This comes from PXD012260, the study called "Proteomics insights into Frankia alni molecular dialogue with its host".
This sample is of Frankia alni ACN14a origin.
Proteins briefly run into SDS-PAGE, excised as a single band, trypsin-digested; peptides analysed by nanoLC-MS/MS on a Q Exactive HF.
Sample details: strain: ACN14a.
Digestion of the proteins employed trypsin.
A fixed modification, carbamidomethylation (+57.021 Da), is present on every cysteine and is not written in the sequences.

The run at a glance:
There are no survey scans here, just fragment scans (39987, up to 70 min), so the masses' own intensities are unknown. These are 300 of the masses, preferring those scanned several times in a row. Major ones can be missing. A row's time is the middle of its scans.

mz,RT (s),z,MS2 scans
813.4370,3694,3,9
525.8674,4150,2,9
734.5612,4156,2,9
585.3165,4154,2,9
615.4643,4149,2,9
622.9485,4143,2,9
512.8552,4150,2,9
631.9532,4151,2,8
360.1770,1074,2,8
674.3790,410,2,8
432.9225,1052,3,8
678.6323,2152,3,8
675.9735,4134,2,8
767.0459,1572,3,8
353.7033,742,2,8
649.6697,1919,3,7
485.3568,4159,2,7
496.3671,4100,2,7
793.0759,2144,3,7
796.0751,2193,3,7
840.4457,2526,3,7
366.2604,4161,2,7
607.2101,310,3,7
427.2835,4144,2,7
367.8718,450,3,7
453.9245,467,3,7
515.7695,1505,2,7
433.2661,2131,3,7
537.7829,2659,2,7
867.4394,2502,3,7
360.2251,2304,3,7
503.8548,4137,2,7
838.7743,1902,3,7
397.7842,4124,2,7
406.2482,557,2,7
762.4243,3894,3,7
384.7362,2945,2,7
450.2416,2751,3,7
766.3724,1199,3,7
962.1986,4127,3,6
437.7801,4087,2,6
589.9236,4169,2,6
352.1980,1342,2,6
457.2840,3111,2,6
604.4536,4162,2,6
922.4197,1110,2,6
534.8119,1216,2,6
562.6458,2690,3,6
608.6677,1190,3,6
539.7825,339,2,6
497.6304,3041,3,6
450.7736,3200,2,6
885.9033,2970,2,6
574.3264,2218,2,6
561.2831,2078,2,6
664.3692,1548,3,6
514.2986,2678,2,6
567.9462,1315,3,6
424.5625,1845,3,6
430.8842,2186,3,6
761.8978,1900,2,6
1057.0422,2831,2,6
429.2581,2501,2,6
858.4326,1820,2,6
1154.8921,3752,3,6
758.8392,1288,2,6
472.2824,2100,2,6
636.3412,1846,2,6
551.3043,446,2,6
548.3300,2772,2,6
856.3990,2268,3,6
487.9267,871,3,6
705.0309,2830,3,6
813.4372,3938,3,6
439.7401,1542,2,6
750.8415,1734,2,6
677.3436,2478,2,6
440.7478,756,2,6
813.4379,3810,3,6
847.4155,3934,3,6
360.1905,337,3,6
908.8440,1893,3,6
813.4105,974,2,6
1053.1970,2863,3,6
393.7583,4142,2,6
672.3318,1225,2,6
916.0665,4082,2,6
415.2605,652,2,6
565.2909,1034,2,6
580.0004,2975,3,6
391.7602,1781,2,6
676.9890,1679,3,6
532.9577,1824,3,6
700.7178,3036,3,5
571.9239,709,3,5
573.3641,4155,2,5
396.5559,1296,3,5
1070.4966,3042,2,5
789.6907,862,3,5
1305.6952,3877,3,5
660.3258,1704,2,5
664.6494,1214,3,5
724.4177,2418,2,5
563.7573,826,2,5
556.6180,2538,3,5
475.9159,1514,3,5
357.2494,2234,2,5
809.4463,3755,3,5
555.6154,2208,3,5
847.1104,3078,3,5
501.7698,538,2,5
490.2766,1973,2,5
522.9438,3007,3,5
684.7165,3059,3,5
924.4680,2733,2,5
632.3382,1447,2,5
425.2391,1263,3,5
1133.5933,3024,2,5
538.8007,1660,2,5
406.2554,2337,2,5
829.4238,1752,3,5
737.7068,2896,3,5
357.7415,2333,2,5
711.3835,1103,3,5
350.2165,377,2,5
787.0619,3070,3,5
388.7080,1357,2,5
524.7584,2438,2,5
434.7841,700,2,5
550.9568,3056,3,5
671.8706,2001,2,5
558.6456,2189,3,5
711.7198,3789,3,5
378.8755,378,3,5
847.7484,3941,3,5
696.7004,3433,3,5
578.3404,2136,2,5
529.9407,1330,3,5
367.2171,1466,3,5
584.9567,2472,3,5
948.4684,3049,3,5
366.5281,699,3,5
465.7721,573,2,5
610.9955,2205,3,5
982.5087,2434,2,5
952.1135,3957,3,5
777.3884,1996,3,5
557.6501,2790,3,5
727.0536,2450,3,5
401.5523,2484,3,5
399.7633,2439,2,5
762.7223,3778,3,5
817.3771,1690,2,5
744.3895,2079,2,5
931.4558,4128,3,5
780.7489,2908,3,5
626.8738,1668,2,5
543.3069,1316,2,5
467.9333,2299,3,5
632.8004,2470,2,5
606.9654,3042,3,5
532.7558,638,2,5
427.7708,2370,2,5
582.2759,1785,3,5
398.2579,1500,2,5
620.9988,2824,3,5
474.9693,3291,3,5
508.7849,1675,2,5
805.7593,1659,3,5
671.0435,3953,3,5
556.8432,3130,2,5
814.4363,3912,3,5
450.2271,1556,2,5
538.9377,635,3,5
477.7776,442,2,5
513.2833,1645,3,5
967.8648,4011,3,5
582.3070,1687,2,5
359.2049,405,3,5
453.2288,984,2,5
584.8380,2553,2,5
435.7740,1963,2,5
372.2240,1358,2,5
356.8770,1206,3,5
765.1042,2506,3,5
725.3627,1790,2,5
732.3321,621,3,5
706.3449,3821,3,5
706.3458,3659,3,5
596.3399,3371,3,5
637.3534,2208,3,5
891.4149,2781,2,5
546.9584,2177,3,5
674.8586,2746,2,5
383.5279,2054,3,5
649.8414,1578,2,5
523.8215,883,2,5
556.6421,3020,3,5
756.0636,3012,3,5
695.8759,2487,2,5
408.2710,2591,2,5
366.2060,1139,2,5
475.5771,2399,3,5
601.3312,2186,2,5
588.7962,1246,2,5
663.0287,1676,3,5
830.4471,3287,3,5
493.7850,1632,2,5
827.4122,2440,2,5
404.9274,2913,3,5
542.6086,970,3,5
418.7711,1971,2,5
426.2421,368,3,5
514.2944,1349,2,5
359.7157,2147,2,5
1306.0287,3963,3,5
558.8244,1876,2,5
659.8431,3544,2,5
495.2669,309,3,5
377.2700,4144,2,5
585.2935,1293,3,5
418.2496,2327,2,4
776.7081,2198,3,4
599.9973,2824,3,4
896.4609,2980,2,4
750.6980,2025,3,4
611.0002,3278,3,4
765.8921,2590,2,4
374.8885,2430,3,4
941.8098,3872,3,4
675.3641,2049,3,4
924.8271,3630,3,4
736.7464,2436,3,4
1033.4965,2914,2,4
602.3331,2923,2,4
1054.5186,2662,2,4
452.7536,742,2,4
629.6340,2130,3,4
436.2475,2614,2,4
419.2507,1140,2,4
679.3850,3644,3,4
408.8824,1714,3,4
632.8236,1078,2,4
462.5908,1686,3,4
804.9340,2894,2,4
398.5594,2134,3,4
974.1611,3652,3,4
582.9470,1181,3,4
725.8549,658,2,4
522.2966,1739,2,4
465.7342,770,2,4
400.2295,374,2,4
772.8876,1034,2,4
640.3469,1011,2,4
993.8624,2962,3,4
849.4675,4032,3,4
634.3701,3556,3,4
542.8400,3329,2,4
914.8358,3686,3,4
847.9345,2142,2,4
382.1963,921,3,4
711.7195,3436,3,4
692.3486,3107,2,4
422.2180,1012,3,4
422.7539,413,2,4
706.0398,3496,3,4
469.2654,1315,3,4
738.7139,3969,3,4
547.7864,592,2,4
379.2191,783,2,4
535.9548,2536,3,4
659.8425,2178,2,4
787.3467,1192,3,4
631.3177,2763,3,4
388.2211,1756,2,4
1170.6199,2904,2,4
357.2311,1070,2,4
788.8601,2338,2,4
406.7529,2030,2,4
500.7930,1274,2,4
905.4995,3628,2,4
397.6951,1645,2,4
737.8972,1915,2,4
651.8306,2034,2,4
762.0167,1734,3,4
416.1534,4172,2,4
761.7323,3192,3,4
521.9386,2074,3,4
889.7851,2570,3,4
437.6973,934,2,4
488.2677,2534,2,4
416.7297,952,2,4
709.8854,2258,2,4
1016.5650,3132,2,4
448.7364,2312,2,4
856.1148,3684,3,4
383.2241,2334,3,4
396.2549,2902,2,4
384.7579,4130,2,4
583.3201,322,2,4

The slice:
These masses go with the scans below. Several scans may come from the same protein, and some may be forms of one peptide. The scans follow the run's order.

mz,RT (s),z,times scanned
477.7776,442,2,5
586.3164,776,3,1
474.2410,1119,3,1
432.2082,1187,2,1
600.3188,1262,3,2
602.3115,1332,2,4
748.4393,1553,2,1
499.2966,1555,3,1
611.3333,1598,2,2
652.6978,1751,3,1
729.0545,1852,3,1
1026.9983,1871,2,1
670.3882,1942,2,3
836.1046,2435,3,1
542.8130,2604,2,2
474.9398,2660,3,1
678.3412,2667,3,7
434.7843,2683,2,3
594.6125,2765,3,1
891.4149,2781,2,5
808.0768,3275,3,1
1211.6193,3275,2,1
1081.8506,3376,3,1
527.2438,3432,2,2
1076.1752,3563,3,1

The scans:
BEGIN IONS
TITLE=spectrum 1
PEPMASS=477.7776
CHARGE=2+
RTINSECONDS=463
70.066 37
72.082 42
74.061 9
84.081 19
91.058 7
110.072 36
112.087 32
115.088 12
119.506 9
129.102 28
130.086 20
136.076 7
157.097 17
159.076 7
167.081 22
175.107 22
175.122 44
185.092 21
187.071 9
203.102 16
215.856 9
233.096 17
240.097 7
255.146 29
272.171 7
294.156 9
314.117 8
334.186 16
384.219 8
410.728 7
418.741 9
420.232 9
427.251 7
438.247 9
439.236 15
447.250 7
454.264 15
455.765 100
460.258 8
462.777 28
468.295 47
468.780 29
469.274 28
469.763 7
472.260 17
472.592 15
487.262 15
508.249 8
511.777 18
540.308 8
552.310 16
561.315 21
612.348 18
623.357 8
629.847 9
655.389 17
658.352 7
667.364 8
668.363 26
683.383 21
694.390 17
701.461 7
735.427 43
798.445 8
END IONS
Peak annotations: y2 at 272.171; y4 at 468.295; y8^2 at 427.251; b2 at 203.102; b5 at 487.262; b7 at 683.383; y2-NH3 at 255.146; y7-NH3 at 735.427; y8-NH3^2 at 418.741; b2-H2O at 185.092; a1 at 74.061; a2 at 175.107; a7 at 655.389; P immonium at 70.066; V immonium at 72.082; R-NH3 immonium at 112.087
Proposed peptides:
1. TTGARPVPR (confidence 0.98)
From: Large ribosomal subunit protein uL5 (rplE, Q0RRQ9)

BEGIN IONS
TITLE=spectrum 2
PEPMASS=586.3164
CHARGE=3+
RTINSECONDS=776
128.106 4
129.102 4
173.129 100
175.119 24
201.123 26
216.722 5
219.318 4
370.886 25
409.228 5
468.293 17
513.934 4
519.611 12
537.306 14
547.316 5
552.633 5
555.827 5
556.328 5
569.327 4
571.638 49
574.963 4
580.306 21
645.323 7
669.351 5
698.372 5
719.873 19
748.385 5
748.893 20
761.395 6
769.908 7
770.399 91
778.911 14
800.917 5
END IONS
Peak annotations: y1 at 175.119; y4 at 468.293; y10^2 at 555.827; y14^2 at 778.911; y14^3 at 519.611; y15^3 at 552.633; b2 at 201.123; b12^2 at 645.323; y10-NH3^2 at 547.316; y12-NH3^2 at 669.351; y13-NH3^2 at 719.873; y14-H2O^2 at 769.908; y14-NH3^2 at 770.399; a2 at 173.129; prec-H2O^3 at 580.306; y10^2 13C at 556.328
Proposed peptides:
1. TVTTEDRTTGARPVPR (confidence 0.90)
From: Large ribosomal subunit protein uL5 (rplE, Q0RRQ9)

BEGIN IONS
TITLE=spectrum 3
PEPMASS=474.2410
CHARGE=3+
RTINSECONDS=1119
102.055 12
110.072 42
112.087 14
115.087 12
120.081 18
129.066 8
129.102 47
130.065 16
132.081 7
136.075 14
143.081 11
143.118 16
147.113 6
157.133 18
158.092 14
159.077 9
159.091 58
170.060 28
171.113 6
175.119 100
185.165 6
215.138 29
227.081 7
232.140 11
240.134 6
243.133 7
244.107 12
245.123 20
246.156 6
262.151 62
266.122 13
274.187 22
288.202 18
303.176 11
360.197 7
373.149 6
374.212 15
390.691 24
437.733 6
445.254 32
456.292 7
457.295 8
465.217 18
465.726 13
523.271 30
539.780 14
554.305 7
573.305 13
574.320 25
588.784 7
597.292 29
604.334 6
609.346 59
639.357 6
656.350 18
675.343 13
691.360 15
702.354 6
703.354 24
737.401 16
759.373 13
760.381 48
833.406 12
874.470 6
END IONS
Peak annotations: y1 at 175.119; y2 at 274.187; y5 at 609.346; y6 at 737.401; y7 at 874.470; y7^2 at 437.733; y9^2 at 539.780; y10^2 at 597.292; y12^2 at 675.343; b2 at 129.066; y1-NH3 at 158.092; y6-H2O^2 at 360.197; y10-NH3^2 at 588.784; H immonium at 110.072; R-NH3 immonium at 112.087; F immonium at 120.081
Proposed peptides:
1. AGVDGFHQPTHVR (confidence 0.99)
From: Kinase (FRAAL3674, Q0RJJ5)

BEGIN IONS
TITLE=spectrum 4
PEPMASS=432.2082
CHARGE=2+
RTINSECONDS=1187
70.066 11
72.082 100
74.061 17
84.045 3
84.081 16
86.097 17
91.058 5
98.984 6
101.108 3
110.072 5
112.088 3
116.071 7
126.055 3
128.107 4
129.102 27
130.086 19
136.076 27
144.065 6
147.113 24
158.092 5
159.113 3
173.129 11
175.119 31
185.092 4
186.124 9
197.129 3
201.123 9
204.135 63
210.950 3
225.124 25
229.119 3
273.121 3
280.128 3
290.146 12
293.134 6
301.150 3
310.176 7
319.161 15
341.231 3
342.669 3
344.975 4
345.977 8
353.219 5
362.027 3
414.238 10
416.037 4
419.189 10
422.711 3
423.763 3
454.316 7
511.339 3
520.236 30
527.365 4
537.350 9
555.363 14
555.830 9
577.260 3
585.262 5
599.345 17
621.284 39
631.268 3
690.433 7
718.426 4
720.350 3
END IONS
Peak annotations: y1 at 175.119; y2 at 290.146; y3 at 419.189; y4 at 520.236; y5 at 621.284; y6 at 720.350; b1 at 144.065; y1-NH3 at 158.092; y2-NH3 at 273.121; b2-H2O at 225.124; a1 at 116.071; V immonium at 72.082; T immonium at 74.061; E-H2O immonium at 84.045; R-NH3 immonium at 112.088
Proposed peptides:
1. [+42.0106]-TVTTEDR (confidence 0.99)
From: Large ribosomal subunit protein uL5 (rplE, Q0RRQ9)
Likely co-fragmented peptide: RAILTYK/2 at m/z 432.77, with y1 at 147.113; y2 at 310.176; b3 at 341.231; b4 at 454.316; b5 at 555.363; b6 at 718.426

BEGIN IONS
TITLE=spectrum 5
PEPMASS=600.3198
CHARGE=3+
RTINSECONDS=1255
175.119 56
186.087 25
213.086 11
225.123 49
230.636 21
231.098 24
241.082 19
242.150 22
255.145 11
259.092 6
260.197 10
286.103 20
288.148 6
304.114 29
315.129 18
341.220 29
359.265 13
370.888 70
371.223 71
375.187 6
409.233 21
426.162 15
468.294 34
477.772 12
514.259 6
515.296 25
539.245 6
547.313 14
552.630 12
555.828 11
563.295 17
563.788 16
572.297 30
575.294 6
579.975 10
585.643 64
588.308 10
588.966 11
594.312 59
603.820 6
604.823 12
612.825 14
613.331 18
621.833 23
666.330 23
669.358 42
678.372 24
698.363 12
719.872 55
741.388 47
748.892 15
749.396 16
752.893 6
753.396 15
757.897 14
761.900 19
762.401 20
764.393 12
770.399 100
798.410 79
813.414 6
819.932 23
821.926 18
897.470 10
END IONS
Compared with scan 2, the neutral mass is about 42.01 Da heavier. The peaks in common include that scan's y1, y4, y10^2 and y15^3. Moved by the same mass, divided by the ion's charge: that scan's b12^2 to 666.330.
Peak annotations: y1 at 175.119; y4 at 468.294; y9^2 at 477.772; y10^2 at 555.828; y11^2 at 613.331; y15^3 at 552.630; b12^2 at 666.330; b14^2 at 764.393; y2-NH3 at 255.145; y10-NH3^2 at 547.313; y11-NH3^2 at 604.823; y12-NH3^2 at 669.358; y13-NH3^2 at 719.872; y14-NH3^2 at 770.399; y15-NH3^2 at 819.932; b2-H2O at 225.123; prec-H2O^3 at 594.312
Proposed peptides:
1. [+42.0106]-TVTTEDRTTGARPVPR (confidence 0.90)
From: Large ribosomal subunit protein uL5 (rplE, Q0RRQ9)

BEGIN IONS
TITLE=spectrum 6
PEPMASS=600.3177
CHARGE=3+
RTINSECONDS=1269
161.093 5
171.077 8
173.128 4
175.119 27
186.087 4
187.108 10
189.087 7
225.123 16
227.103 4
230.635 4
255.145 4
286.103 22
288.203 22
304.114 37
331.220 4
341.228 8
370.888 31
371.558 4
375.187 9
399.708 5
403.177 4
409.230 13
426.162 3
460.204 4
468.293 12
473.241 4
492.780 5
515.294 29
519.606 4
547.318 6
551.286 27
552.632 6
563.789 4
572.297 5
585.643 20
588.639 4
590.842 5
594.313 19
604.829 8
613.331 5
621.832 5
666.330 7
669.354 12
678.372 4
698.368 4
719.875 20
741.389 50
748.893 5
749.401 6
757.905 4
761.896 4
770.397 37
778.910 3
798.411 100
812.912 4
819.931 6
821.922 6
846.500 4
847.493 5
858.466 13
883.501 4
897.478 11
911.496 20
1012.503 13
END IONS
Same precursor as scan 5 and at about the same time. Recurring here: that scan's b12^2, y1, y4, y11^2 and y15^3.
Peak annotations: y1 at 175.119; y4 at 468.293; y11^2 at 613.331; y14^2 at 778.910; y14^3 at 519.606; y15^3 at 552.632; b12^2 at 666.330; b15^2 at 812.912; y2-NH3 at 255.145; y10-NH3^2 at 547.318; y11-NH3^2 at 604.829; y12-NH3^2 at 669.354; y13-NH3^2 at 719.875; y14-NH3^2 at 770.397; y15-NH3^2 at 819.931; b2-H2O at 225.123; prec-H2O^3 at 594.313
Proposed peptides:
1. [+42.0106]-TVTTEDRTTGARPVPR (confidence 0.90)
From: Large ribosomal subunit protein uL5 (rplE, Q0RRQ9)

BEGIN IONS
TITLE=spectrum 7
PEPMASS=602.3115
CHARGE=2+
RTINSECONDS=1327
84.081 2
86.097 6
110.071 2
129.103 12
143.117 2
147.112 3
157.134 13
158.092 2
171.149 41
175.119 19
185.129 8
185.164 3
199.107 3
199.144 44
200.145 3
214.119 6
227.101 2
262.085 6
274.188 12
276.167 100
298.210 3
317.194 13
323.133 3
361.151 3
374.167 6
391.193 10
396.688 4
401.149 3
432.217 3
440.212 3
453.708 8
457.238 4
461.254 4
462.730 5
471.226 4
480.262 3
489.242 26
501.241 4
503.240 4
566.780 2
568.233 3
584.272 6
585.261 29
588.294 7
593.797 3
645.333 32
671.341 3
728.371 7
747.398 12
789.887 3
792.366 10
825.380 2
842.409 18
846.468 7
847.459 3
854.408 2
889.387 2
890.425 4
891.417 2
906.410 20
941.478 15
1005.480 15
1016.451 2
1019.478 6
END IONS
Peak annotations: y1 at 175.119; y3 at 317.194; y4 at 432.217; y5 at 489.242; y7 at 645.333; y8 at 792.366; y8^2 at 396.688; y9 at 906.410; y9^2 at 453.708; y10 at 1005.480; y10^2 at 503.240; b2 at 199.144; b3 at 298.210; y1-NH3 at 158.092; y5-H2O at 471.226; y8-CH4SO at 728.371; y9-CH4SO at 842.409; y9-NH3 at 889.387; y10-CH4SO at 941.478; a2 at 171.149; prec-NH3^2 at 593.797; int(VN) at 214.119; int(NM[+15.9949]) at 262.085
Proposed peptides:
1. VVVNM[+15.9949]GVGDAAR (confidence 0.99)
From: Large ribosomal subunit protein uL5 (rplE, Q0RRQ9)

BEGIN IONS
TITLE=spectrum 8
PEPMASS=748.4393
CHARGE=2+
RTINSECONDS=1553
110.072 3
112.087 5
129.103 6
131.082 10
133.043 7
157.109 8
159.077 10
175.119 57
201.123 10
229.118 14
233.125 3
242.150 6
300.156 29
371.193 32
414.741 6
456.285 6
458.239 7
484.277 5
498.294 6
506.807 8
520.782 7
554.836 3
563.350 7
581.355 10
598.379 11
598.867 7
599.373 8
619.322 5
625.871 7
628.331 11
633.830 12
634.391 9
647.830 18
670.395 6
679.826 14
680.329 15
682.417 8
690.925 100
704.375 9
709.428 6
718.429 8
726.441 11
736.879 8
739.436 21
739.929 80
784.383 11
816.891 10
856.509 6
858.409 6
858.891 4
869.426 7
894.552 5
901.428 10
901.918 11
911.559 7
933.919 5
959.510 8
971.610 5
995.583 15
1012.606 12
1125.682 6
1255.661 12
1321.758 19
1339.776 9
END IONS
Peak annotations: y1 at 175.119; y5 at 598.379; y8 at 911.559; y8^2 at 456.285; y9 at 1012.606; y9^2 at 506.807; y10 at 1125.682; y10^2 at 563.350; y11^2 at 598.867; y12^2 at 634.391; y13^2 at 690.925; b2 at 229.118; b3 at 300.156; b4 at 371.193; b5 at 484.277; b13 at 1321.758; y1-H2O at 157.109; y5-NH3 at 581.355; y9-NH3 at 995.583; y9-NH3^2 at 498.294; y10-NH3^2 at 554.836; y12-NH3^2 at 625.871; y13-NH3^2 at 682.417; a2 at 201.123; prec-H2O^2 at 739.436; prec-NH3^2 at 739.929; int(TG-CO) at 131.082; int(TG) at 159.077; R-NH3 immonium at 112.087; y11^2 13C at 599.373
Proposed peptides:
1. DLAAITGQKPAVRR (confidence 0.99)
From: Large ribosomal subunit protein uL5 (rplE, Q0RRQ9)

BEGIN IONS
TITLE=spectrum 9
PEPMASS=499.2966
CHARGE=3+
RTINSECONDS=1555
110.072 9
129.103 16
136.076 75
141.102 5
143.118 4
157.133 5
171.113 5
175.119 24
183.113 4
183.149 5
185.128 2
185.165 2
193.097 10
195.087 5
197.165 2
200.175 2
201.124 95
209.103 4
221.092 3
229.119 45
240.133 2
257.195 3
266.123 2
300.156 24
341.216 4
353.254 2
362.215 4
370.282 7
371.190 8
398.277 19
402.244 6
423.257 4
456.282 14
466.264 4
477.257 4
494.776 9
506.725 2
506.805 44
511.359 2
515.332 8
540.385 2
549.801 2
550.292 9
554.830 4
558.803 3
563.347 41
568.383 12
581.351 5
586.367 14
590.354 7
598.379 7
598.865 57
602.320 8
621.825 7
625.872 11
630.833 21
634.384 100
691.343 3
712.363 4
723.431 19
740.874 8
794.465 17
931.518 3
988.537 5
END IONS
Same neutral mass as scan 8, in a different charge state and at about the same time. Shared peaks include scan 8's b4, y1, y5, y8^2, y9^2, y10^2, y11^2 and y12^2.
Peak annotations: y1 at 175.119; y5 at 598.379; y8^2 at 456.282; y9^2 at 506.805; y10^2 at 563.347; y11^2 at 598.865; y12^2 at 634.384; y12^3 at 423.257; b2 at 229.119; b3 at 300.156; b4 at 371.190; y5-NH3 at 581.351; y10-NH3^2 at 554.830; y11-NH3^2 at 590.354; y12-NH3^2 at 625.872; b5-H2O at 466.264; a2 at 201.124; int(AV-CO) at 143.118; int(LA-CO) at 157.133; int(AV) at 171.113; int(LA) at 185.128
Proposed peptides:
1. DLAAITGQKPAVRR (confidence 0.99)
From: Large ribosomal subunit protein uL5 (rplE, Q0RRQ9)

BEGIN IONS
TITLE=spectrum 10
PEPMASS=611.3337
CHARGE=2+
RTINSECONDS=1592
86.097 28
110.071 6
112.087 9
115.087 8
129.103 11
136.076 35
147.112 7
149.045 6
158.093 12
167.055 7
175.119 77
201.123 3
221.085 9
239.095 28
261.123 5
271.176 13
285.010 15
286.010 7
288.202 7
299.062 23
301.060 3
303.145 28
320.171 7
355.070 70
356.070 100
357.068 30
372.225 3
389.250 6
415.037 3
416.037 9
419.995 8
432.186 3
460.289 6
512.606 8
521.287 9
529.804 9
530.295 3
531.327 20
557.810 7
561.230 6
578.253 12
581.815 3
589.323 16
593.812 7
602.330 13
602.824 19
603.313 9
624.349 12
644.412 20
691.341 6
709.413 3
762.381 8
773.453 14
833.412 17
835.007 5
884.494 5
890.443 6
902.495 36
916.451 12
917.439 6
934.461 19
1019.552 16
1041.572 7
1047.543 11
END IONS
Peak annotations: y1 at 175.119; y2 at 288.202; y3 at 389.250; y4 at 460.289; y5 at 531.327; y6 at 644.412; y7 at 773.453; y8 at 902.495; y9^2 at 529.804; b2 at 320.171; b4 at 578.253; b5 at 691.341; b6 at 762.381; b7 at 833.412; b8 at 934.461; b9 at 1047.543; y1-NH3 at 158.093; y2-NH3 at 271.176; y3-NH3 at 372.225; y8-H2O at 884.494; y9-NH3 at 1041.572; y9-NH3^2 at 521.287; b2-NH3 at 303.145; b3-NH3 at 432.186; b4-NH3 at 561.230; b8-H2O at 916.451; b8-NH3 at 917.439; a9 at 1019.552; prec-H2O^2 at 602.330; prec-NH3^2 at 602.824; L/I immonium at 86.097; R-NH3 immonium at 112.087; Y immonium at 136.076
Proposed peptides:
1. YREEIAATLR (confidence 0.99)
From: Large ribosomal subunit protein uL5 (rplE, Q0RRQ9)

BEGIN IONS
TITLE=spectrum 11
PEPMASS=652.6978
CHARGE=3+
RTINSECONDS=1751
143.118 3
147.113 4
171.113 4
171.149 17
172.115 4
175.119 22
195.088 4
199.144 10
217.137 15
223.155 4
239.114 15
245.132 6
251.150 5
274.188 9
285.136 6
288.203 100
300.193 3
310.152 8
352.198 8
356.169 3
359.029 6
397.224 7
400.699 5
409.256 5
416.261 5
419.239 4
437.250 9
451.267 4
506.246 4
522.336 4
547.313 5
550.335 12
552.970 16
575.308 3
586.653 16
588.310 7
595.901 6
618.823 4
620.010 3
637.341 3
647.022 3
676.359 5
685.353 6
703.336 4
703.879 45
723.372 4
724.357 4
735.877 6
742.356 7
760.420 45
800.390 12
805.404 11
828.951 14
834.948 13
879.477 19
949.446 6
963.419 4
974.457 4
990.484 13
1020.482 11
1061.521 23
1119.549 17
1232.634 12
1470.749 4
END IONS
Peak annotations: y1 at 175.119; y2 at 288.203; y5 at 637.341; y6^2 at 397.224; y10^2 at 575.308; y11^2 at 618.823; y13^2 at 703.879; y14^2 at 760.420; y15^2 at 828.951; y15^3 at 552.970; y16^2 at 879.477; y16^3 at 586.653; b2 at 199.144; b3 at 300.193; b4 at 437.250; b5 at 550.335; b16^2 at 834.948; b4-H2O at 419.239; a2 at 171.149; a4 at 409.256; a5 at 522.336; prec-NH3^3 at 647.022; int(VA-CO) at 143.118; int(VA) at 171.113; int(HL-CO) at 223.155; int(TH) at 239.114; int(HL) at 251.150; int(THL) at 352.198; int(VTHL) at 451.267; int(DRHP) at 506.246
Proposed peptides:
1. VVTHLVASGALDRHPDLR (confidence 0.99)
From: Amidohydrolase-related domain-containing protein (FRAAL2634, Q0RMH1)
Likely co-fragmented peptide: FHAVGTEPAASSPDGDGALR/3 at m/z 652.32, with b2 at 285.136; b3 at 356.169; y4 at 416.261; y6 at 588.310; y7 at 703.336; b7 at 742.356; y8 at 800.390; y10 at 974.457

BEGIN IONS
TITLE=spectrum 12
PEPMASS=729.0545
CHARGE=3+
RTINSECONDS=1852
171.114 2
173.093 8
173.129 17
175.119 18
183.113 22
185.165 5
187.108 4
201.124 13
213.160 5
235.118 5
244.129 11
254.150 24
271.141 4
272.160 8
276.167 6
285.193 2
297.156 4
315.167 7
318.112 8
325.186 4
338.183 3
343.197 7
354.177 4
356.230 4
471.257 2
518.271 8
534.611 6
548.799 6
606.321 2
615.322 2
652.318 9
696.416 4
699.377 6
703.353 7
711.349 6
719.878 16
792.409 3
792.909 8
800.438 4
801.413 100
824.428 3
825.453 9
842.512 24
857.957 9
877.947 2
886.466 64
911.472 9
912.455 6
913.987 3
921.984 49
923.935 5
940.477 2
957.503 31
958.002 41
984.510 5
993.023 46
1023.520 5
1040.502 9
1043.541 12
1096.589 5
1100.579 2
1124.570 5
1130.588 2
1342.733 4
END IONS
Peak annotations: y1 at 175.119; y6 at 696.416; y7 at 825.453; y8 at 940.477; y9 at 1096.589; y9^2 at 548.799; y12^2 at 703.353; y14^2 at 801.413; y15^2 at 857.957; y16^2 at 886.466; y17^2 at 921.984; y18^2 at 957.503; y19^2 at 993.023; y20^2 at 1043.541; b2 at 201.124; b3 at 272.160; b4 at 343.197; b6 at 471.257; y14-H2O^2 at 792.409; y16-NH3^2 at 877.947; y19-NH3^2 at 984.510; b2-H2O at 183.113; b3-H2O at 254.150; b4-H2O at 325.186; b16-H2O^2 at 792.909; a2 at 173.129; int(GL) at 171.114; int(TA) at 173.093; int(TAA) at 244.129; int(AAAG) at 271.141; int(TAAA) at 315.167; int(LHS) at 338.183; y18^2 13C at 958.002
Proposed peptides:
1. VTAAAGLPVGHDRDELLHSAR (confidence 0.99)
From: CHAD domain-containing protein (FRAAL0601, Q0RT28)

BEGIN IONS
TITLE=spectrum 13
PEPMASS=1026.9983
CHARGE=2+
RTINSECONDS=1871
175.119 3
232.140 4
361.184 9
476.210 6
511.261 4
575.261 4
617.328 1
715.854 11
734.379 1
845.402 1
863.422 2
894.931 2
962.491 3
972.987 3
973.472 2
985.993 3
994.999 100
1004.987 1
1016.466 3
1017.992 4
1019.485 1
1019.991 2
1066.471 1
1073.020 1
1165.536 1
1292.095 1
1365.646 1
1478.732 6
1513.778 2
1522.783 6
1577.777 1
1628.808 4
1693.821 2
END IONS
Peak annotations: y1 at 175.119; y2 at 232.140; y3 at 361.184; y4 at 476.210; y10 at 1066.471; y11 at 1165.536; y13 at 1365.646; y14 at 1478.732; b5 at 575.261; b15 at 1577.777; b5-CH4SO at 511.261; b15-CH4SO at 1513.778; b16-CH4SO at 1628.808; prec-CH4SO^2 at 994.999; prec-H2O^2 at 1017.992
Proposed peptides:
1. VRGM[+15.9949]DITVVTTATTDDEGR (confidence 0.90)
From: Large ribosomal subunit protein uL5 (rplE, Q0RRQ9)

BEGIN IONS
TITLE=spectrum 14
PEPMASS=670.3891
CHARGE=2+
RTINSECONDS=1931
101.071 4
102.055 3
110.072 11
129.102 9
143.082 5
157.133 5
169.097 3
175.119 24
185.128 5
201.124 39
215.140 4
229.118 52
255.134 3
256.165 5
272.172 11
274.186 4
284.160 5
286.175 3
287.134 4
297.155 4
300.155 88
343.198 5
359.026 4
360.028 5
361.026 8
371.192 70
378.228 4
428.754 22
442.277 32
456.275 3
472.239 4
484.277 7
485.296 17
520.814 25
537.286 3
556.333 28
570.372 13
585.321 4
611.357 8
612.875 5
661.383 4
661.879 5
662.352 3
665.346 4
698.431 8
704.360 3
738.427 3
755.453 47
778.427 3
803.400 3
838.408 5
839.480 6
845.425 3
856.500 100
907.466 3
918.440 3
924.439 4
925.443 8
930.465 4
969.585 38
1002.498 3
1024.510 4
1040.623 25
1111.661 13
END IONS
Compared with scan 8, this peptide measures about 156.10 Da lighter. The peaks in common include that scan's b2, b3, b4, b5 and y1. Moved by the same mass, divided by the ion's charge: scan 8's y5 to 442.277 (y4 here), y8 to 755.453 (y7 here), y8^2 to 378.228 (y7^2 here), y9 to 856.500 (y8 here), y9^2 to 428.754 (y8^2 here).
Peak annotations: y1 at 175.119; y2 at 274.186; y4 at 442.277; y5 at 570.372; y6 at 698.431; y7 at 755.453; y7^2 at 378.228; y8 at 856.500; y8^2 at 428.754; y9 at 969.585; y9^2 at 485.296; y10 at 1040.623; y10^2 at 520.814; y11 at 1111.661; y11^2 at 556.333; y12^2 at 612.875; b2 at 229.118; b3 at 300.155; b4 at 371.192; b5 at 484.277; b6 at 585.321; y7-NH3 at 738.427; y8-NH3 at 839.480; a2 at 201.124; a4 at 343.198; prec-H2O^2 at 661.383; prec-NH3^2 at 661.879; int(AA) at 143.082; int(LA-CO) at 157.133; int(PA) at 169.097; int(LA) at 185.128; int(IT) at 215.140; int(LAA) at 256.165; int(AIT) at 286.175; int(TGQ) at 287.134; Q immonium at 101.071
Proposed peptides:
1. DLAAITGQKPAVR (confidence 0.99)
From: Large ribosomal subunit protein uL5 (rplE, Q0RRQ9)

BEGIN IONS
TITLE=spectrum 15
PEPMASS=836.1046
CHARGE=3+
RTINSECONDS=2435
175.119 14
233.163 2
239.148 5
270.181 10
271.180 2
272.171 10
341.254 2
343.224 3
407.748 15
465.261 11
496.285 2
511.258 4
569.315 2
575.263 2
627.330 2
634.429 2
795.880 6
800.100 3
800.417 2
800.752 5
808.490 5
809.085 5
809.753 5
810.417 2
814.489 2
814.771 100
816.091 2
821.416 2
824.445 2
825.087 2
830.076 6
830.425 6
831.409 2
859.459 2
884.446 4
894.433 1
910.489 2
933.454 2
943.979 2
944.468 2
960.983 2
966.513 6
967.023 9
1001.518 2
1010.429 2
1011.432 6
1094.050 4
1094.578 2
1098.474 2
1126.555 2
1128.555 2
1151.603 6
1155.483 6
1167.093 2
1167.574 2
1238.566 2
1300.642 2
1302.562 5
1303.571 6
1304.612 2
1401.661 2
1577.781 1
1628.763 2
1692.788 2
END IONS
Against scan 13, the neutral mass is about 453.31 Da heavier. Recurring here: scan 13's b5, b15 and y1. Shifted by that mass: scan 13's y3 to 814.489 (y7 here).
Peak annotations: y1 at 175.119; y6^2 at 343.224; y7 at 814.489; y7^2 at 407.748; y8^2 at 465.261; y16^2 at 859.459; y18^2 at 966.513; b5 at 575.263; b15 at 1577.781; b16 at 1692.788; y2-NH3 at 271.180; y10-NH3 at 1128.555; y12-NH3 at 1300.642; b2-NH3 at 239.148; b5-CH4SO at 511.258; prec-CH4SO^3 at 814.771; prec-NH3^3 at 830.425
Proposed peptides:
1. VRGM[+15.9949]DITVVTTATTDDEGRALLR (confidence 0.90)
From: Large ribosomal subunit protein uL5 (rplE, Q0RRQ9)

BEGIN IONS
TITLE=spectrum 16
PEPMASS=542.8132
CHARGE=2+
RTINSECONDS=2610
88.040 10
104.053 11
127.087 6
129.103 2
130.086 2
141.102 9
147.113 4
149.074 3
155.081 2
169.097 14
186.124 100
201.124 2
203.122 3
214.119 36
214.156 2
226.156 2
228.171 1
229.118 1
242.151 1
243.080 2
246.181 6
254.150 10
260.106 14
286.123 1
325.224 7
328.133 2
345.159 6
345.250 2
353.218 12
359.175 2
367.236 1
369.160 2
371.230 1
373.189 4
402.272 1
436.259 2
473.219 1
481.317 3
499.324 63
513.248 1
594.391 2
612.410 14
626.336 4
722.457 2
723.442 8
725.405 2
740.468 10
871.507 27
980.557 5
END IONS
Peak annotations: y1 at 147.113; y2 at 246.181; y3 at 345.250; y4 at 402.272; y5 at 499.324; y6 at 612.410; y7 at 740.468; y8 at 871.507; y8^2 at 436.259; b2 at 214.119; b3 at 345.159; b4 at 473.219; y1-H2O at 129.103; y1-NH3 at 130.086; y2-H2O at 228.171; y7-NH3 at 723.442; b3-NH3 at 328.133; a2 at 186.124; int(PG-CO) at 127.087; int(PG) at 155.081; int(QI-CO) at 214.156; int(QI) at 242.151; int(PGV) at 254.150; int(MQ) at 260.106; int(PGVV) at 353.218; int(VMQ) at 359.175; int(IPGV) at 367.236; int(MQI) at 373.189; M immonium at 104.053
Proposed peptides:
1. NVMQIPGVVK (confidence 0.99)
From: Large ribosomal subunit protein uL5 (rplE, Q0RRQ9)

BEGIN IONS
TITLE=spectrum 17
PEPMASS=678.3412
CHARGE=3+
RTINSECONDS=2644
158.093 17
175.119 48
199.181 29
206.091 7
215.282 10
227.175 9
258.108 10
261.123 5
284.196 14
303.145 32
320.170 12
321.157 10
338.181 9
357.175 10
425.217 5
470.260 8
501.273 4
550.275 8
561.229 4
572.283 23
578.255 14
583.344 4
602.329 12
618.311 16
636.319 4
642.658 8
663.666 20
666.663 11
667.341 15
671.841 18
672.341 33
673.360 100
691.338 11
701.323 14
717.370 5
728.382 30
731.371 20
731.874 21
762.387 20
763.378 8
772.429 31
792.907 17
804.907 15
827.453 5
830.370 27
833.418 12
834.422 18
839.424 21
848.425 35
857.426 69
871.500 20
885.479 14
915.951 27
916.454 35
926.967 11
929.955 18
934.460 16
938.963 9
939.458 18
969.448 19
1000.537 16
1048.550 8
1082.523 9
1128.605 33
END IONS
Relative to scan 10, the neutral mass is about 811.35 Da heavier. Recurring here: that scan's b2, b4, b5, b6, b7, b8 and y1.
Peak annotations: y1 at 175.119; y2 at 338.181; y3 at 425.217; y4 at 572.283; y5 at 701.323; y6 at 830.370; y8^2 at 550.275; y10^2 at 636.319; y11^2 at 671.841; y12^2 at 728.382; y13^2 at 792.907; y14^2 at 857.426; b2 at 320.170; b4 at 578.255; b5 at 691.338; b6 at 762.387; b7 at 833.418; b8 at 934.460; b10^2 at 602.329; b12^2 at 731.371; b13^2 at 804.907; b14^2 at 848.425; b15^2 at 929.955; y1-NH3 at 158.093; y2-NH3 at 321.157; y7-NH3 at 969.448; y8-NH3 at 1082.523; y15-NH3^2 at 926.967; b2-NH3 at 303.145; b4-NH3 at 561.229; b8-H2O at 916.454; b14-H2O^2 at 839.424; prec-H2O^3 at 672.341; b12^2 13C at 731.874
Proposed peptides:
1. YREEIAATLREEFSYR (confidence 0.99)
From: Large ribosomal subunit protein uL5 (rplE, Q0RRQ9)

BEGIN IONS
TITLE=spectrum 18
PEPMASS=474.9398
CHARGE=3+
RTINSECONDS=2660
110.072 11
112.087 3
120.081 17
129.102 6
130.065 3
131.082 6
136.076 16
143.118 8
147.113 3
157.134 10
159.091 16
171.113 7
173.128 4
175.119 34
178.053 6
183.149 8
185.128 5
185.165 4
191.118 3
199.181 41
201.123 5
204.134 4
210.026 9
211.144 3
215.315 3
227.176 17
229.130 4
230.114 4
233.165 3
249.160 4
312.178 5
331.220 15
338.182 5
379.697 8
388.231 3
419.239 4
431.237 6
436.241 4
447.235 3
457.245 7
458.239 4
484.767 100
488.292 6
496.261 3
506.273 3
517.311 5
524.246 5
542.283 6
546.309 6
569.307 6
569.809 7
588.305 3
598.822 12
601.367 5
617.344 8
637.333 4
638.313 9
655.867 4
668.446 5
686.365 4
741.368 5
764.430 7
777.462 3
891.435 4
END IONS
Peak annotations: y1 at 175.119; y2 at 331.220; y7^2 at 379.697; y8^2 at 436.241; y9^2 at 484.767; y10^2 at 542.283; y11^2 at 598.822; b2 at 227.176; y7-NH3 at 741.368; a2 at 199.181; int(LG-CO) at 143.118; int(LG) at 171.113; int(PL-CO) at 183.149; int(PL) at 211.144; R-NH3 immonium at 112.087
Proposed peptides:
1. LLLDPLGPTGDRR (confidence 0.99)
From: Kinase (FRAAL3674, Q0RJJ5)

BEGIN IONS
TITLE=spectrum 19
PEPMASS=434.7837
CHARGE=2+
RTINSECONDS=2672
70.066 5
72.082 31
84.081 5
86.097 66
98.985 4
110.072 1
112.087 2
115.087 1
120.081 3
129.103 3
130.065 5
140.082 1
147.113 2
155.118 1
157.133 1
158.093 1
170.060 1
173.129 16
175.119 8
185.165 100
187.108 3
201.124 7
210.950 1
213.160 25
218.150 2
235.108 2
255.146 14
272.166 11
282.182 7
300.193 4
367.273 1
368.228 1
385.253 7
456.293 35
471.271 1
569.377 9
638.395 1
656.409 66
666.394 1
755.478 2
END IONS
Peak annotations: y1 at 175.119; y3 at 385.253; y4 at 456.293; y5 at 569.377; y6 at 656.409; y7 at 755.478; b2 at 213.160; b3 at 300.193; y1-NH3 at 158.093; y2-NH3 at 255.146; y3-NH3 at 368.228; y6-H2O at 638.395; b3-H2O at 282.182; a2 at 185.165; int(SI-CO) at 173.129; int(VS) at 187.108; int(SI) at 201.124; P immonium at 70.066; V immonium at 72.082; L/I immonium at 86.097; R-NH3 immonium at 112.087
Proposed peptides:
1. LVSIALPR (confidence 0.99)
From: Large ribosomal subunit protein uL5 (rplE, Q0RRQ9)

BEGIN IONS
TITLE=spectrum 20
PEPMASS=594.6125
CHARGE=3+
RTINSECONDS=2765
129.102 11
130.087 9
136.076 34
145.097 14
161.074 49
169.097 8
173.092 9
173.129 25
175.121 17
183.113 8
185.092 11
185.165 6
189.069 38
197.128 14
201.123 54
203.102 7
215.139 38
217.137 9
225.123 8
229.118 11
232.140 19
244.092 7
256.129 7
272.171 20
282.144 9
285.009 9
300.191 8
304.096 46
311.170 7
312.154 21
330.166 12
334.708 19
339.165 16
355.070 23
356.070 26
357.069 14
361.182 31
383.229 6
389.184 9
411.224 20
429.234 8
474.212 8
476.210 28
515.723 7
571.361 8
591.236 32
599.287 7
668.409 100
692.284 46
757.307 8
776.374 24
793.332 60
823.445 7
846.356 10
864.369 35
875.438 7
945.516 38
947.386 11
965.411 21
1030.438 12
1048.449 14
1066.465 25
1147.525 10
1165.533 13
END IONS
Compared with scan 13, the neutral mass is about 271.17 Da lighter. The peaks in common include scan 13's y1, y2, y3, y4, y10 and y11. Shifted by that mass: that scan's b5 to 304.096 (b3 here).
Peak annotations: y1 at 175.121; y2 at 232.140; y3 at 361.182; y4 at 476.210; y5 at 591.236; y6 at 692.284; y7 at 793.332; y8 at 864.369; y9 at 965.411; y10 at 1066.465; y11 at 1165.533; b2 at 189.069; b3 at 304.096; y8-H2O at 846.356; y10-H2O at 1048.449; y11-H2O at 1147.525; b6-H2O at 599.287; a2 at 161.074; int(TA-CO) at 145.097; int(TA) at 173.092; int(TV-CO) at 173.129; int(TV-H2O) at 183.113; int(TT-H2O) at 185.092; int(IT-H2O) at 197.128; int(TV) at 201.123; int(TT) at 203.102; int(IT) at 215.139; int(DI) at 229.118; int(TVV) at 300.191; int(DIT-H2O) at 312.154; int(DIT) at 330.166; int(DITV) at 429.234
Proposed peptides:
1. GMDITVVTTATTDDEGR (confidence 0.99)
From: Large ribosomal subunit protein uL5 (rplE, Q0RRQ9)

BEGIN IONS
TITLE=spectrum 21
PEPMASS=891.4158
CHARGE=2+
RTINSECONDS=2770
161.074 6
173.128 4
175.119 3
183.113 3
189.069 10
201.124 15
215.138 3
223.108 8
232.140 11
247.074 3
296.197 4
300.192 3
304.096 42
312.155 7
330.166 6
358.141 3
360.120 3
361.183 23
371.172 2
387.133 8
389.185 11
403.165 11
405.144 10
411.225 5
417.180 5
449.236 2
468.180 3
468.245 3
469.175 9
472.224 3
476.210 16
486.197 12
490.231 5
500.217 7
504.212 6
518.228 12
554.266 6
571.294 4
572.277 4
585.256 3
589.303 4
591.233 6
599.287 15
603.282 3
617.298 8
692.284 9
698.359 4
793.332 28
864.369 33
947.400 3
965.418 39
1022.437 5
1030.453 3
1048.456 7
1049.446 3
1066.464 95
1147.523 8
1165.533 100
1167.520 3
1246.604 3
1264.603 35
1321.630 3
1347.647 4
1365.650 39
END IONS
Same neutral mass as scan 20, in a different charge state and at about the same time. Recurring here: that scan's y4, y5, y6, y7, y8, y9, y10 and y11.
Peak annotations: y1 at 175.119; y2 at 232.140; y3 at 361.183; y4 at 476.210; y5 at 591.233; y6 at 692.284; y7 at 793.332; y8 at 864.369; y9 at 965.418; y10 at 1066.464; y11 at 1165.533; y12 at 1264.603; y13 at 1365.650; b2 at 189.069; b3 at 304.096; b4 at 417.180; b5 at 518.228; b6 at 617.298; y9-H2O at 947.400; y10-H2O at 1048.456; y10-NH3 at 1049.446; y11-H2O at 1147.523; y13-H2O at 1347.647; b5-H2O at 500.217; b6-H2O at 599.287; b7-H2O at 698.359; a2 at 161.074; a4 at 389.185; a5 at 490.231; a6 at 589.303; int(TV-CO) at 173.128; int(TV-H2O) at 183.113; int(TV) at 201.124; int(IT) at 215.138; int(MD) at 247.074; int(TVV) at 300.192; int(DIT-H2O) at 312.155; int(DIT) at 330.166
Proposed peptides:
1. GMDITVVTTATTDDEGR (confidence 0.99)
From: Large ribosomal subunit protein uL5 (rplE, Q0RRQ9)

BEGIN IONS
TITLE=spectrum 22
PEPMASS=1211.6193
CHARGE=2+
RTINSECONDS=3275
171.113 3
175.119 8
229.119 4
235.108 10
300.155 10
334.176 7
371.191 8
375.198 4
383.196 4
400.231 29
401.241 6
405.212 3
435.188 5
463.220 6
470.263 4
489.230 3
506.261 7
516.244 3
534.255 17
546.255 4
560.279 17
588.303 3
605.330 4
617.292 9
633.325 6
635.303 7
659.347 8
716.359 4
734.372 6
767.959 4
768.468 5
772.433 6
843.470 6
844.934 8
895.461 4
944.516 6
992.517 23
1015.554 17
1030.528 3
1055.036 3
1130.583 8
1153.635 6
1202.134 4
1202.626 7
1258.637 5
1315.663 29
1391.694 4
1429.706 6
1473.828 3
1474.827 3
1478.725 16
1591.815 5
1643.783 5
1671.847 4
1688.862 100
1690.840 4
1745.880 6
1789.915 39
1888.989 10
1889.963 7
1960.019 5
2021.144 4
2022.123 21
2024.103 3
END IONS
Peak annotations: y1 at 175.119; y3 at 375.198; y5 at 560.279; y6 at 659.347; y7 at 772.433; y8 at 843.470; y10 at 1015.554; y11 at 1130.583; y12 at 1258.637; y13 at 1315.663; y15 at 1591.815; y16 at 1688.862; y16^2 at 844.934; y17 at 1789.915; y17^2 at 895.461; y18 at 1888.989; y19 at 1960.019; b2 at 235.108; b3 at 334.176; b4 at 463.220; b5 at 534.255; b6 at 633.325; b7 at 734.372; b9 at 944.516; b14 at 1478.725; y16-NH3 at 1671.847; b5-H2O at 516.244; b7-H2O at 716.359; b17-H2O at 1745.880; a5 at 506.261; a6 at 605.330; prec-H2O^2 at 1202.626; int(AV) at 171.113; int(VE) at 229.119; int(AVE) at 300.155; int(AVEA) at 371.191
Proposed peptides:
1. YAVEAVTPLYGQDATALVGQAER (confidence 0.99)
From: CHAD domain-containing protein (FRAAL0601, Q0RT28)

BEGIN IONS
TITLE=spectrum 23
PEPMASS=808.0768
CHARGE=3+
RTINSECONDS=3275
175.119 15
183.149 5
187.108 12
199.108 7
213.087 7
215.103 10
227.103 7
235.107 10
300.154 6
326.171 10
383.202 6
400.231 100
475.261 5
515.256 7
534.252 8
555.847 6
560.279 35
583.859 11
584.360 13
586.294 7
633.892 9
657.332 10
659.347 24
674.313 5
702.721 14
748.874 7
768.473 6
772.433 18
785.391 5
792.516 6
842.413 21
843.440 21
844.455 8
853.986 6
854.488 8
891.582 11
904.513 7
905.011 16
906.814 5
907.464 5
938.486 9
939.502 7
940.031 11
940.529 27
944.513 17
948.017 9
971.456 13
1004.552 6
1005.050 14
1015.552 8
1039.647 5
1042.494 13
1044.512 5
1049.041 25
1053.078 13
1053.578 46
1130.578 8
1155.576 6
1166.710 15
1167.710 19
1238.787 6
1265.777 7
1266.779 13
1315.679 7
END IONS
Same neutral mass as scan 22, in a different charge state and at about the same time. Recurring here: that scan's b5, b9, y1, y5, y6, y7, y10 and y11.
Peak annotations: y1 at 175.119; y5 at 560.279; y6 at 659.347; y7 at 772.433; y10 at 1015.552; y11 at 1130.578; b2 at 235.107; b5 at 534.252; b9 at 944.513
Proposed peptides:
1. YAVEAVTPLYGQDATALVGQAER (confidence 0.90)
From: CHAD domain-containing protein (FRAAL0601, Q0RT28)

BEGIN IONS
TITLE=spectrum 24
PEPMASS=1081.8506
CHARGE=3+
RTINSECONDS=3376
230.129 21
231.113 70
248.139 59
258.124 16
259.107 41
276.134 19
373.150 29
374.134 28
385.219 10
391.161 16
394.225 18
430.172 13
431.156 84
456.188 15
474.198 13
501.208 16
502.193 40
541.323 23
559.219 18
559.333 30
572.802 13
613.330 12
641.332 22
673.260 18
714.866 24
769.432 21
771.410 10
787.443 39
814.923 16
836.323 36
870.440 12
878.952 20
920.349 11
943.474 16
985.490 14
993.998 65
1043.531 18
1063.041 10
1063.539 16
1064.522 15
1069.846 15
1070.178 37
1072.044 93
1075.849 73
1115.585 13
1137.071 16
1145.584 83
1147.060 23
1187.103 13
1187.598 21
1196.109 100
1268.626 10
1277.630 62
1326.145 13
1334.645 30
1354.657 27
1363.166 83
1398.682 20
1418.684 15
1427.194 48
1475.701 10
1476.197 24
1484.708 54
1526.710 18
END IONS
Peak annotations: y4 at 559.333; y6 at 787.443; y6^2 at 394.225; y9^2 at 572.802; y10^2 at 641.332; y11^2 at 714.866; y12^2 at 771.410; y13^2 at 814.923; y14^2 at 878.952; y15^2 at 943.474; y16^2 at 993.998; y17^2 at 1043.531; y18^2 at 1072.044; y19^2 at 1145.584; y20^2 at 1196.109; y21^2 at 1277.630; y22^2 at 1334.645; y23^2 at 1363.166; y24^2 at 1398.682; y25^2 at 1427.194; y26^2 at 1484.708; b2 at 276.134; b3 at 391.161; y3-H2O at 385.219; y4-H2O at 541.323; y6-H2O at 769.432; y14-NH3^2 at 870.440; y16-NH3^2 at 985.490; y18-H2O^2 at 1063.041; y18-NH3^2 at 1063.539; y19-NH3^2 at 1137.071; y20-H2O^2 at 1187.103; y20-NH3^2 at 1187.598; y21-H2O^2 at 1268.626; y22-NH3^2 at 1326.145; y23-NH3^2 at 1354.657; y25-NH3^2 at 1418.684; y26-H2O^2 at 1475.701; y26-NH3^2 at 1476.197; b2-H2O at 258.124; b2-NH3 at 259.107; b3-H2O at 373.150; b3-NH3 at 374.134; b4-H2O at 430.172; b4-NH3 at 431.156; b5-H2O at 501.208; b5-NH3 at 502.193; b6-NH3 at 559.219; b7-NH3 at 673.260; b8-NH3 at 836.323; b27-NH3^2 at 1526.710; a2 at 248.139; prec-H2O^3 at 1075.849
Proposed peptides:
1. QFDGAGNYTFGVTEQSIFHEIDIDRIDR (confidence 0.99)
From: Large ribosomal subunit protein uL5 (rplE, Q0RRQ9)

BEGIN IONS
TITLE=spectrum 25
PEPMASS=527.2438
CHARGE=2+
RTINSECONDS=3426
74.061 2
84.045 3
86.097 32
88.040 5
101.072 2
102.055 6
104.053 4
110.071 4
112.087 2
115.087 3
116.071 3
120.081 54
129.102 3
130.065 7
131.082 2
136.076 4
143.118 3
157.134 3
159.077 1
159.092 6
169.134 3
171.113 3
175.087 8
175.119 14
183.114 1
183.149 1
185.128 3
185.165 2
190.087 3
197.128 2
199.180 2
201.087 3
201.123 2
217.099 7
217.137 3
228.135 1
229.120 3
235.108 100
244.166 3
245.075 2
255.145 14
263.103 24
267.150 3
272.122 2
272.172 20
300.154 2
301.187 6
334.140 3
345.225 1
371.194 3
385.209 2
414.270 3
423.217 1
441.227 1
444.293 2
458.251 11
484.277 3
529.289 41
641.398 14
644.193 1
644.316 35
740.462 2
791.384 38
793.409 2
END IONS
Peak annotations: y1 at 175.119; y2 at 272.172; y3 at 458.251; y4 at 529.289; y5 at 644.316; y6 at 791.384; b2 at 263.103; y2-NH3 at 255.145; y3-NH3 at 441.227; a1 at 88.040; a2 at 235.108; int(FDA) at 334.140; R-NH3 immonium at 112.087; F immonium at 120.081; W immonium at 159.092
Proposed peptides:
1. DFFDAWPR (confidence 0.99)
From: CHAD domain-containing protein (FRAAL0601, Q0RT28)

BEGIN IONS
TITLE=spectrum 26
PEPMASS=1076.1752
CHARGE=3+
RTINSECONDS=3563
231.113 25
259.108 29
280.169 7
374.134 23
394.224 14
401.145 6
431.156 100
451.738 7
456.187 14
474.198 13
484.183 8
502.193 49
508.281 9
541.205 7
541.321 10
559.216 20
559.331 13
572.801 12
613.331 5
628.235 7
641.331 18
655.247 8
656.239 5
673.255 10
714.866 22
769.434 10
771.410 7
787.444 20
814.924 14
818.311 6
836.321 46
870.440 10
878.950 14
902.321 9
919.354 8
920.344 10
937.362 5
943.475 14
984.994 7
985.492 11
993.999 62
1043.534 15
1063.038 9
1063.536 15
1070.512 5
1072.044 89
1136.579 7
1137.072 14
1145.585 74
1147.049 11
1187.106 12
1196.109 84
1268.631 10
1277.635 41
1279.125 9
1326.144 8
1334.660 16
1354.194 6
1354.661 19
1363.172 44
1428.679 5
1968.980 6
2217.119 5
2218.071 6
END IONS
Against scan 24, this peptide measures about 17.03 Da lighter. Shared peaks include scan 24's y16^2, y17^2, y18^2, y19^2, y20^2, y21^2, y22^2 and y23^2. Shifted by that mass: that scan's b2 to 259.108, b3 to 374.134.
Peak annotations: y4 at 559.331; y4^2 at 280.169; y6 at 787.444; y6^2 at 394.224; y7^2 at 451.738; y8^2 at 508.281; y9^2 at 572.801; y10^2 at 641.331; y11^2 at 714.866; y12^2 at 771.410; y13^2 at 814.924; y14^2 at 878.950; y15^2 at 943.475; y16^2 at 993.999; y17^2 at 1043.534; y18^2 at 1072.044; y19^2 at 1145.585; y20^2 at 1196.109; y21^2 at 1277.635; y22^2 at 1334.660; y23^2 at 1363.172; b2 at 259.108; b3 at 374.134; b4 at 431.156; b5 at 502.193; b6 at 559.216; b7 at 673.255; b8 at 836.321; b9 at 937.362; y4-H2O at 541.321; y6-H2O at 769.434; y14-NH3^2 at 870.440; y16-H2O at 1968.980; y16-H2O^2 at 984.994; y16-NH3^2 at 985.492; y18-H2O^2 at 1063.038; y18-NH3^2 at 1063.536; y19-H2O^2 at 1136.579; y19-NH3^2 at 1137.072; y20-H2O^2 at 1187.106; y21-H2O^2 at 1268.631; y22-NH3^2 at 1326.144; y23-NH3^2 at 1354.661; b5-H2O at 484.183; b6-H2O at 541.205; b7-H2O at 655.247; b8-H2O at 818.311; b9-H2O at 919.354; b9-NH3 at 920.344; a2 at 231.113; a5 at 474.198
Proposed peptides:
1. [-17.0265]-QFDGAGNYTFGVTEQSIFHEIDIDRIDR (confidence 0.99)
From: Large ribosomal subunit protein uL5 (rplE, Q0RRQ9)

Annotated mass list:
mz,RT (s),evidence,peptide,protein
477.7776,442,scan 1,TTGARPVPR,rplE
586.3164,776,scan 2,TVTTEDRTTGARPVPR,rplE
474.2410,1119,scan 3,AGVDGFHQPTHVR,Kinase (Q0RJJ5)
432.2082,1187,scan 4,[+42.0106]-TVTTEDR,rplE
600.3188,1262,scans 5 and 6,[+42.0106]-TVTTEDRTTGARPVPR,rplE
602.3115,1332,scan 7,VVVNM[+15.9949]GVGDAAR,rplE
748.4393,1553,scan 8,DLAAITGQKPAVRR,rplE
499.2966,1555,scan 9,DLAAITGQKPAVRR,rplE
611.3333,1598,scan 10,YREEIAATLR,rplE
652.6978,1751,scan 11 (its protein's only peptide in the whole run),VVTHLVASGALDRHPDLR,Amidohydrolase-related domain-containing protein (Q0RMH1) (rests on one peptide)
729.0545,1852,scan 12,VTAAAGLPVGHDRDELLHSAR,CHAD domain-containing protein (Q0RT28)
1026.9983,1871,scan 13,VRGM[+15.9949]DITVVTTATTDDEGR,rplE
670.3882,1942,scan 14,DLAAITGQKPAVR,rplE
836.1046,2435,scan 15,VRGM[+15.9949]DITVVTTATTDDEGRALLR,rplE
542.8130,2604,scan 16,NVMQIPGVVK,rplE
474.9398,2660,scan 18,LLLDPLGPTGDRR,Kinase (Q0RJJ5)
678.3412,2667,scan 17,YREEIAATLREEFSYR,rplE
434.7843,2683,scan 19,LVSIALPR,rplE
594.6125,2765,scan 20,GMDITVVTTATTDDEGR,rplE
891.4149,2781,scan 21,GMDITVVTTATTDDEGR,rplE
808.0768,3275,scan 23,YAVEAVTPLYGQDATALVGQAER,CHAD domain-containing protein (Q0RT28)
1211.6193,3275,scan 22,YAVEAVTPLYGQDATALVGQAER,CHAD domain-containing protein (Q0RT28)
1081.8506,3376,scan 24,QFDGAGNYTFGVTEQSIFHEIDIDRIDR,rplE
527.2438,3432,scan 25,DFFDAWPR,CHAD domain-containing protein (Q0RT28)
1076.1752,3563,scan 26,[-17.0265]-QFDGAGNYTFGVTEQSIFHEIDIDRIDR,rplE

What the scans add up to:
- Scans 1, 2, 4, 5, 6, 7, 8, 9, 10, 13, 14, 15, 16, 17, 19, 20, 21, 24 and 26: 14 peptides of Large ribosomal subunit protein uL5 (rplE, Q0RRQ9). These scans cover residues 2-17, 22-59, 70-83, 117-124 and 135-185 of its 194 residues.
- Scans 3 and 18: 2 peptides of Kinase (FRAAL3674, Q0RJJ5). These scans cover residues 64-76 and 100-112 of its 235 residues.
- Scans 12, 22, 23 and 25: 3 peptides of CHAD domain-containing protein (FRAAL0601, Q0RT28). These scans cover residues 401-421, 429-451 and 504-511 of its 522 residues.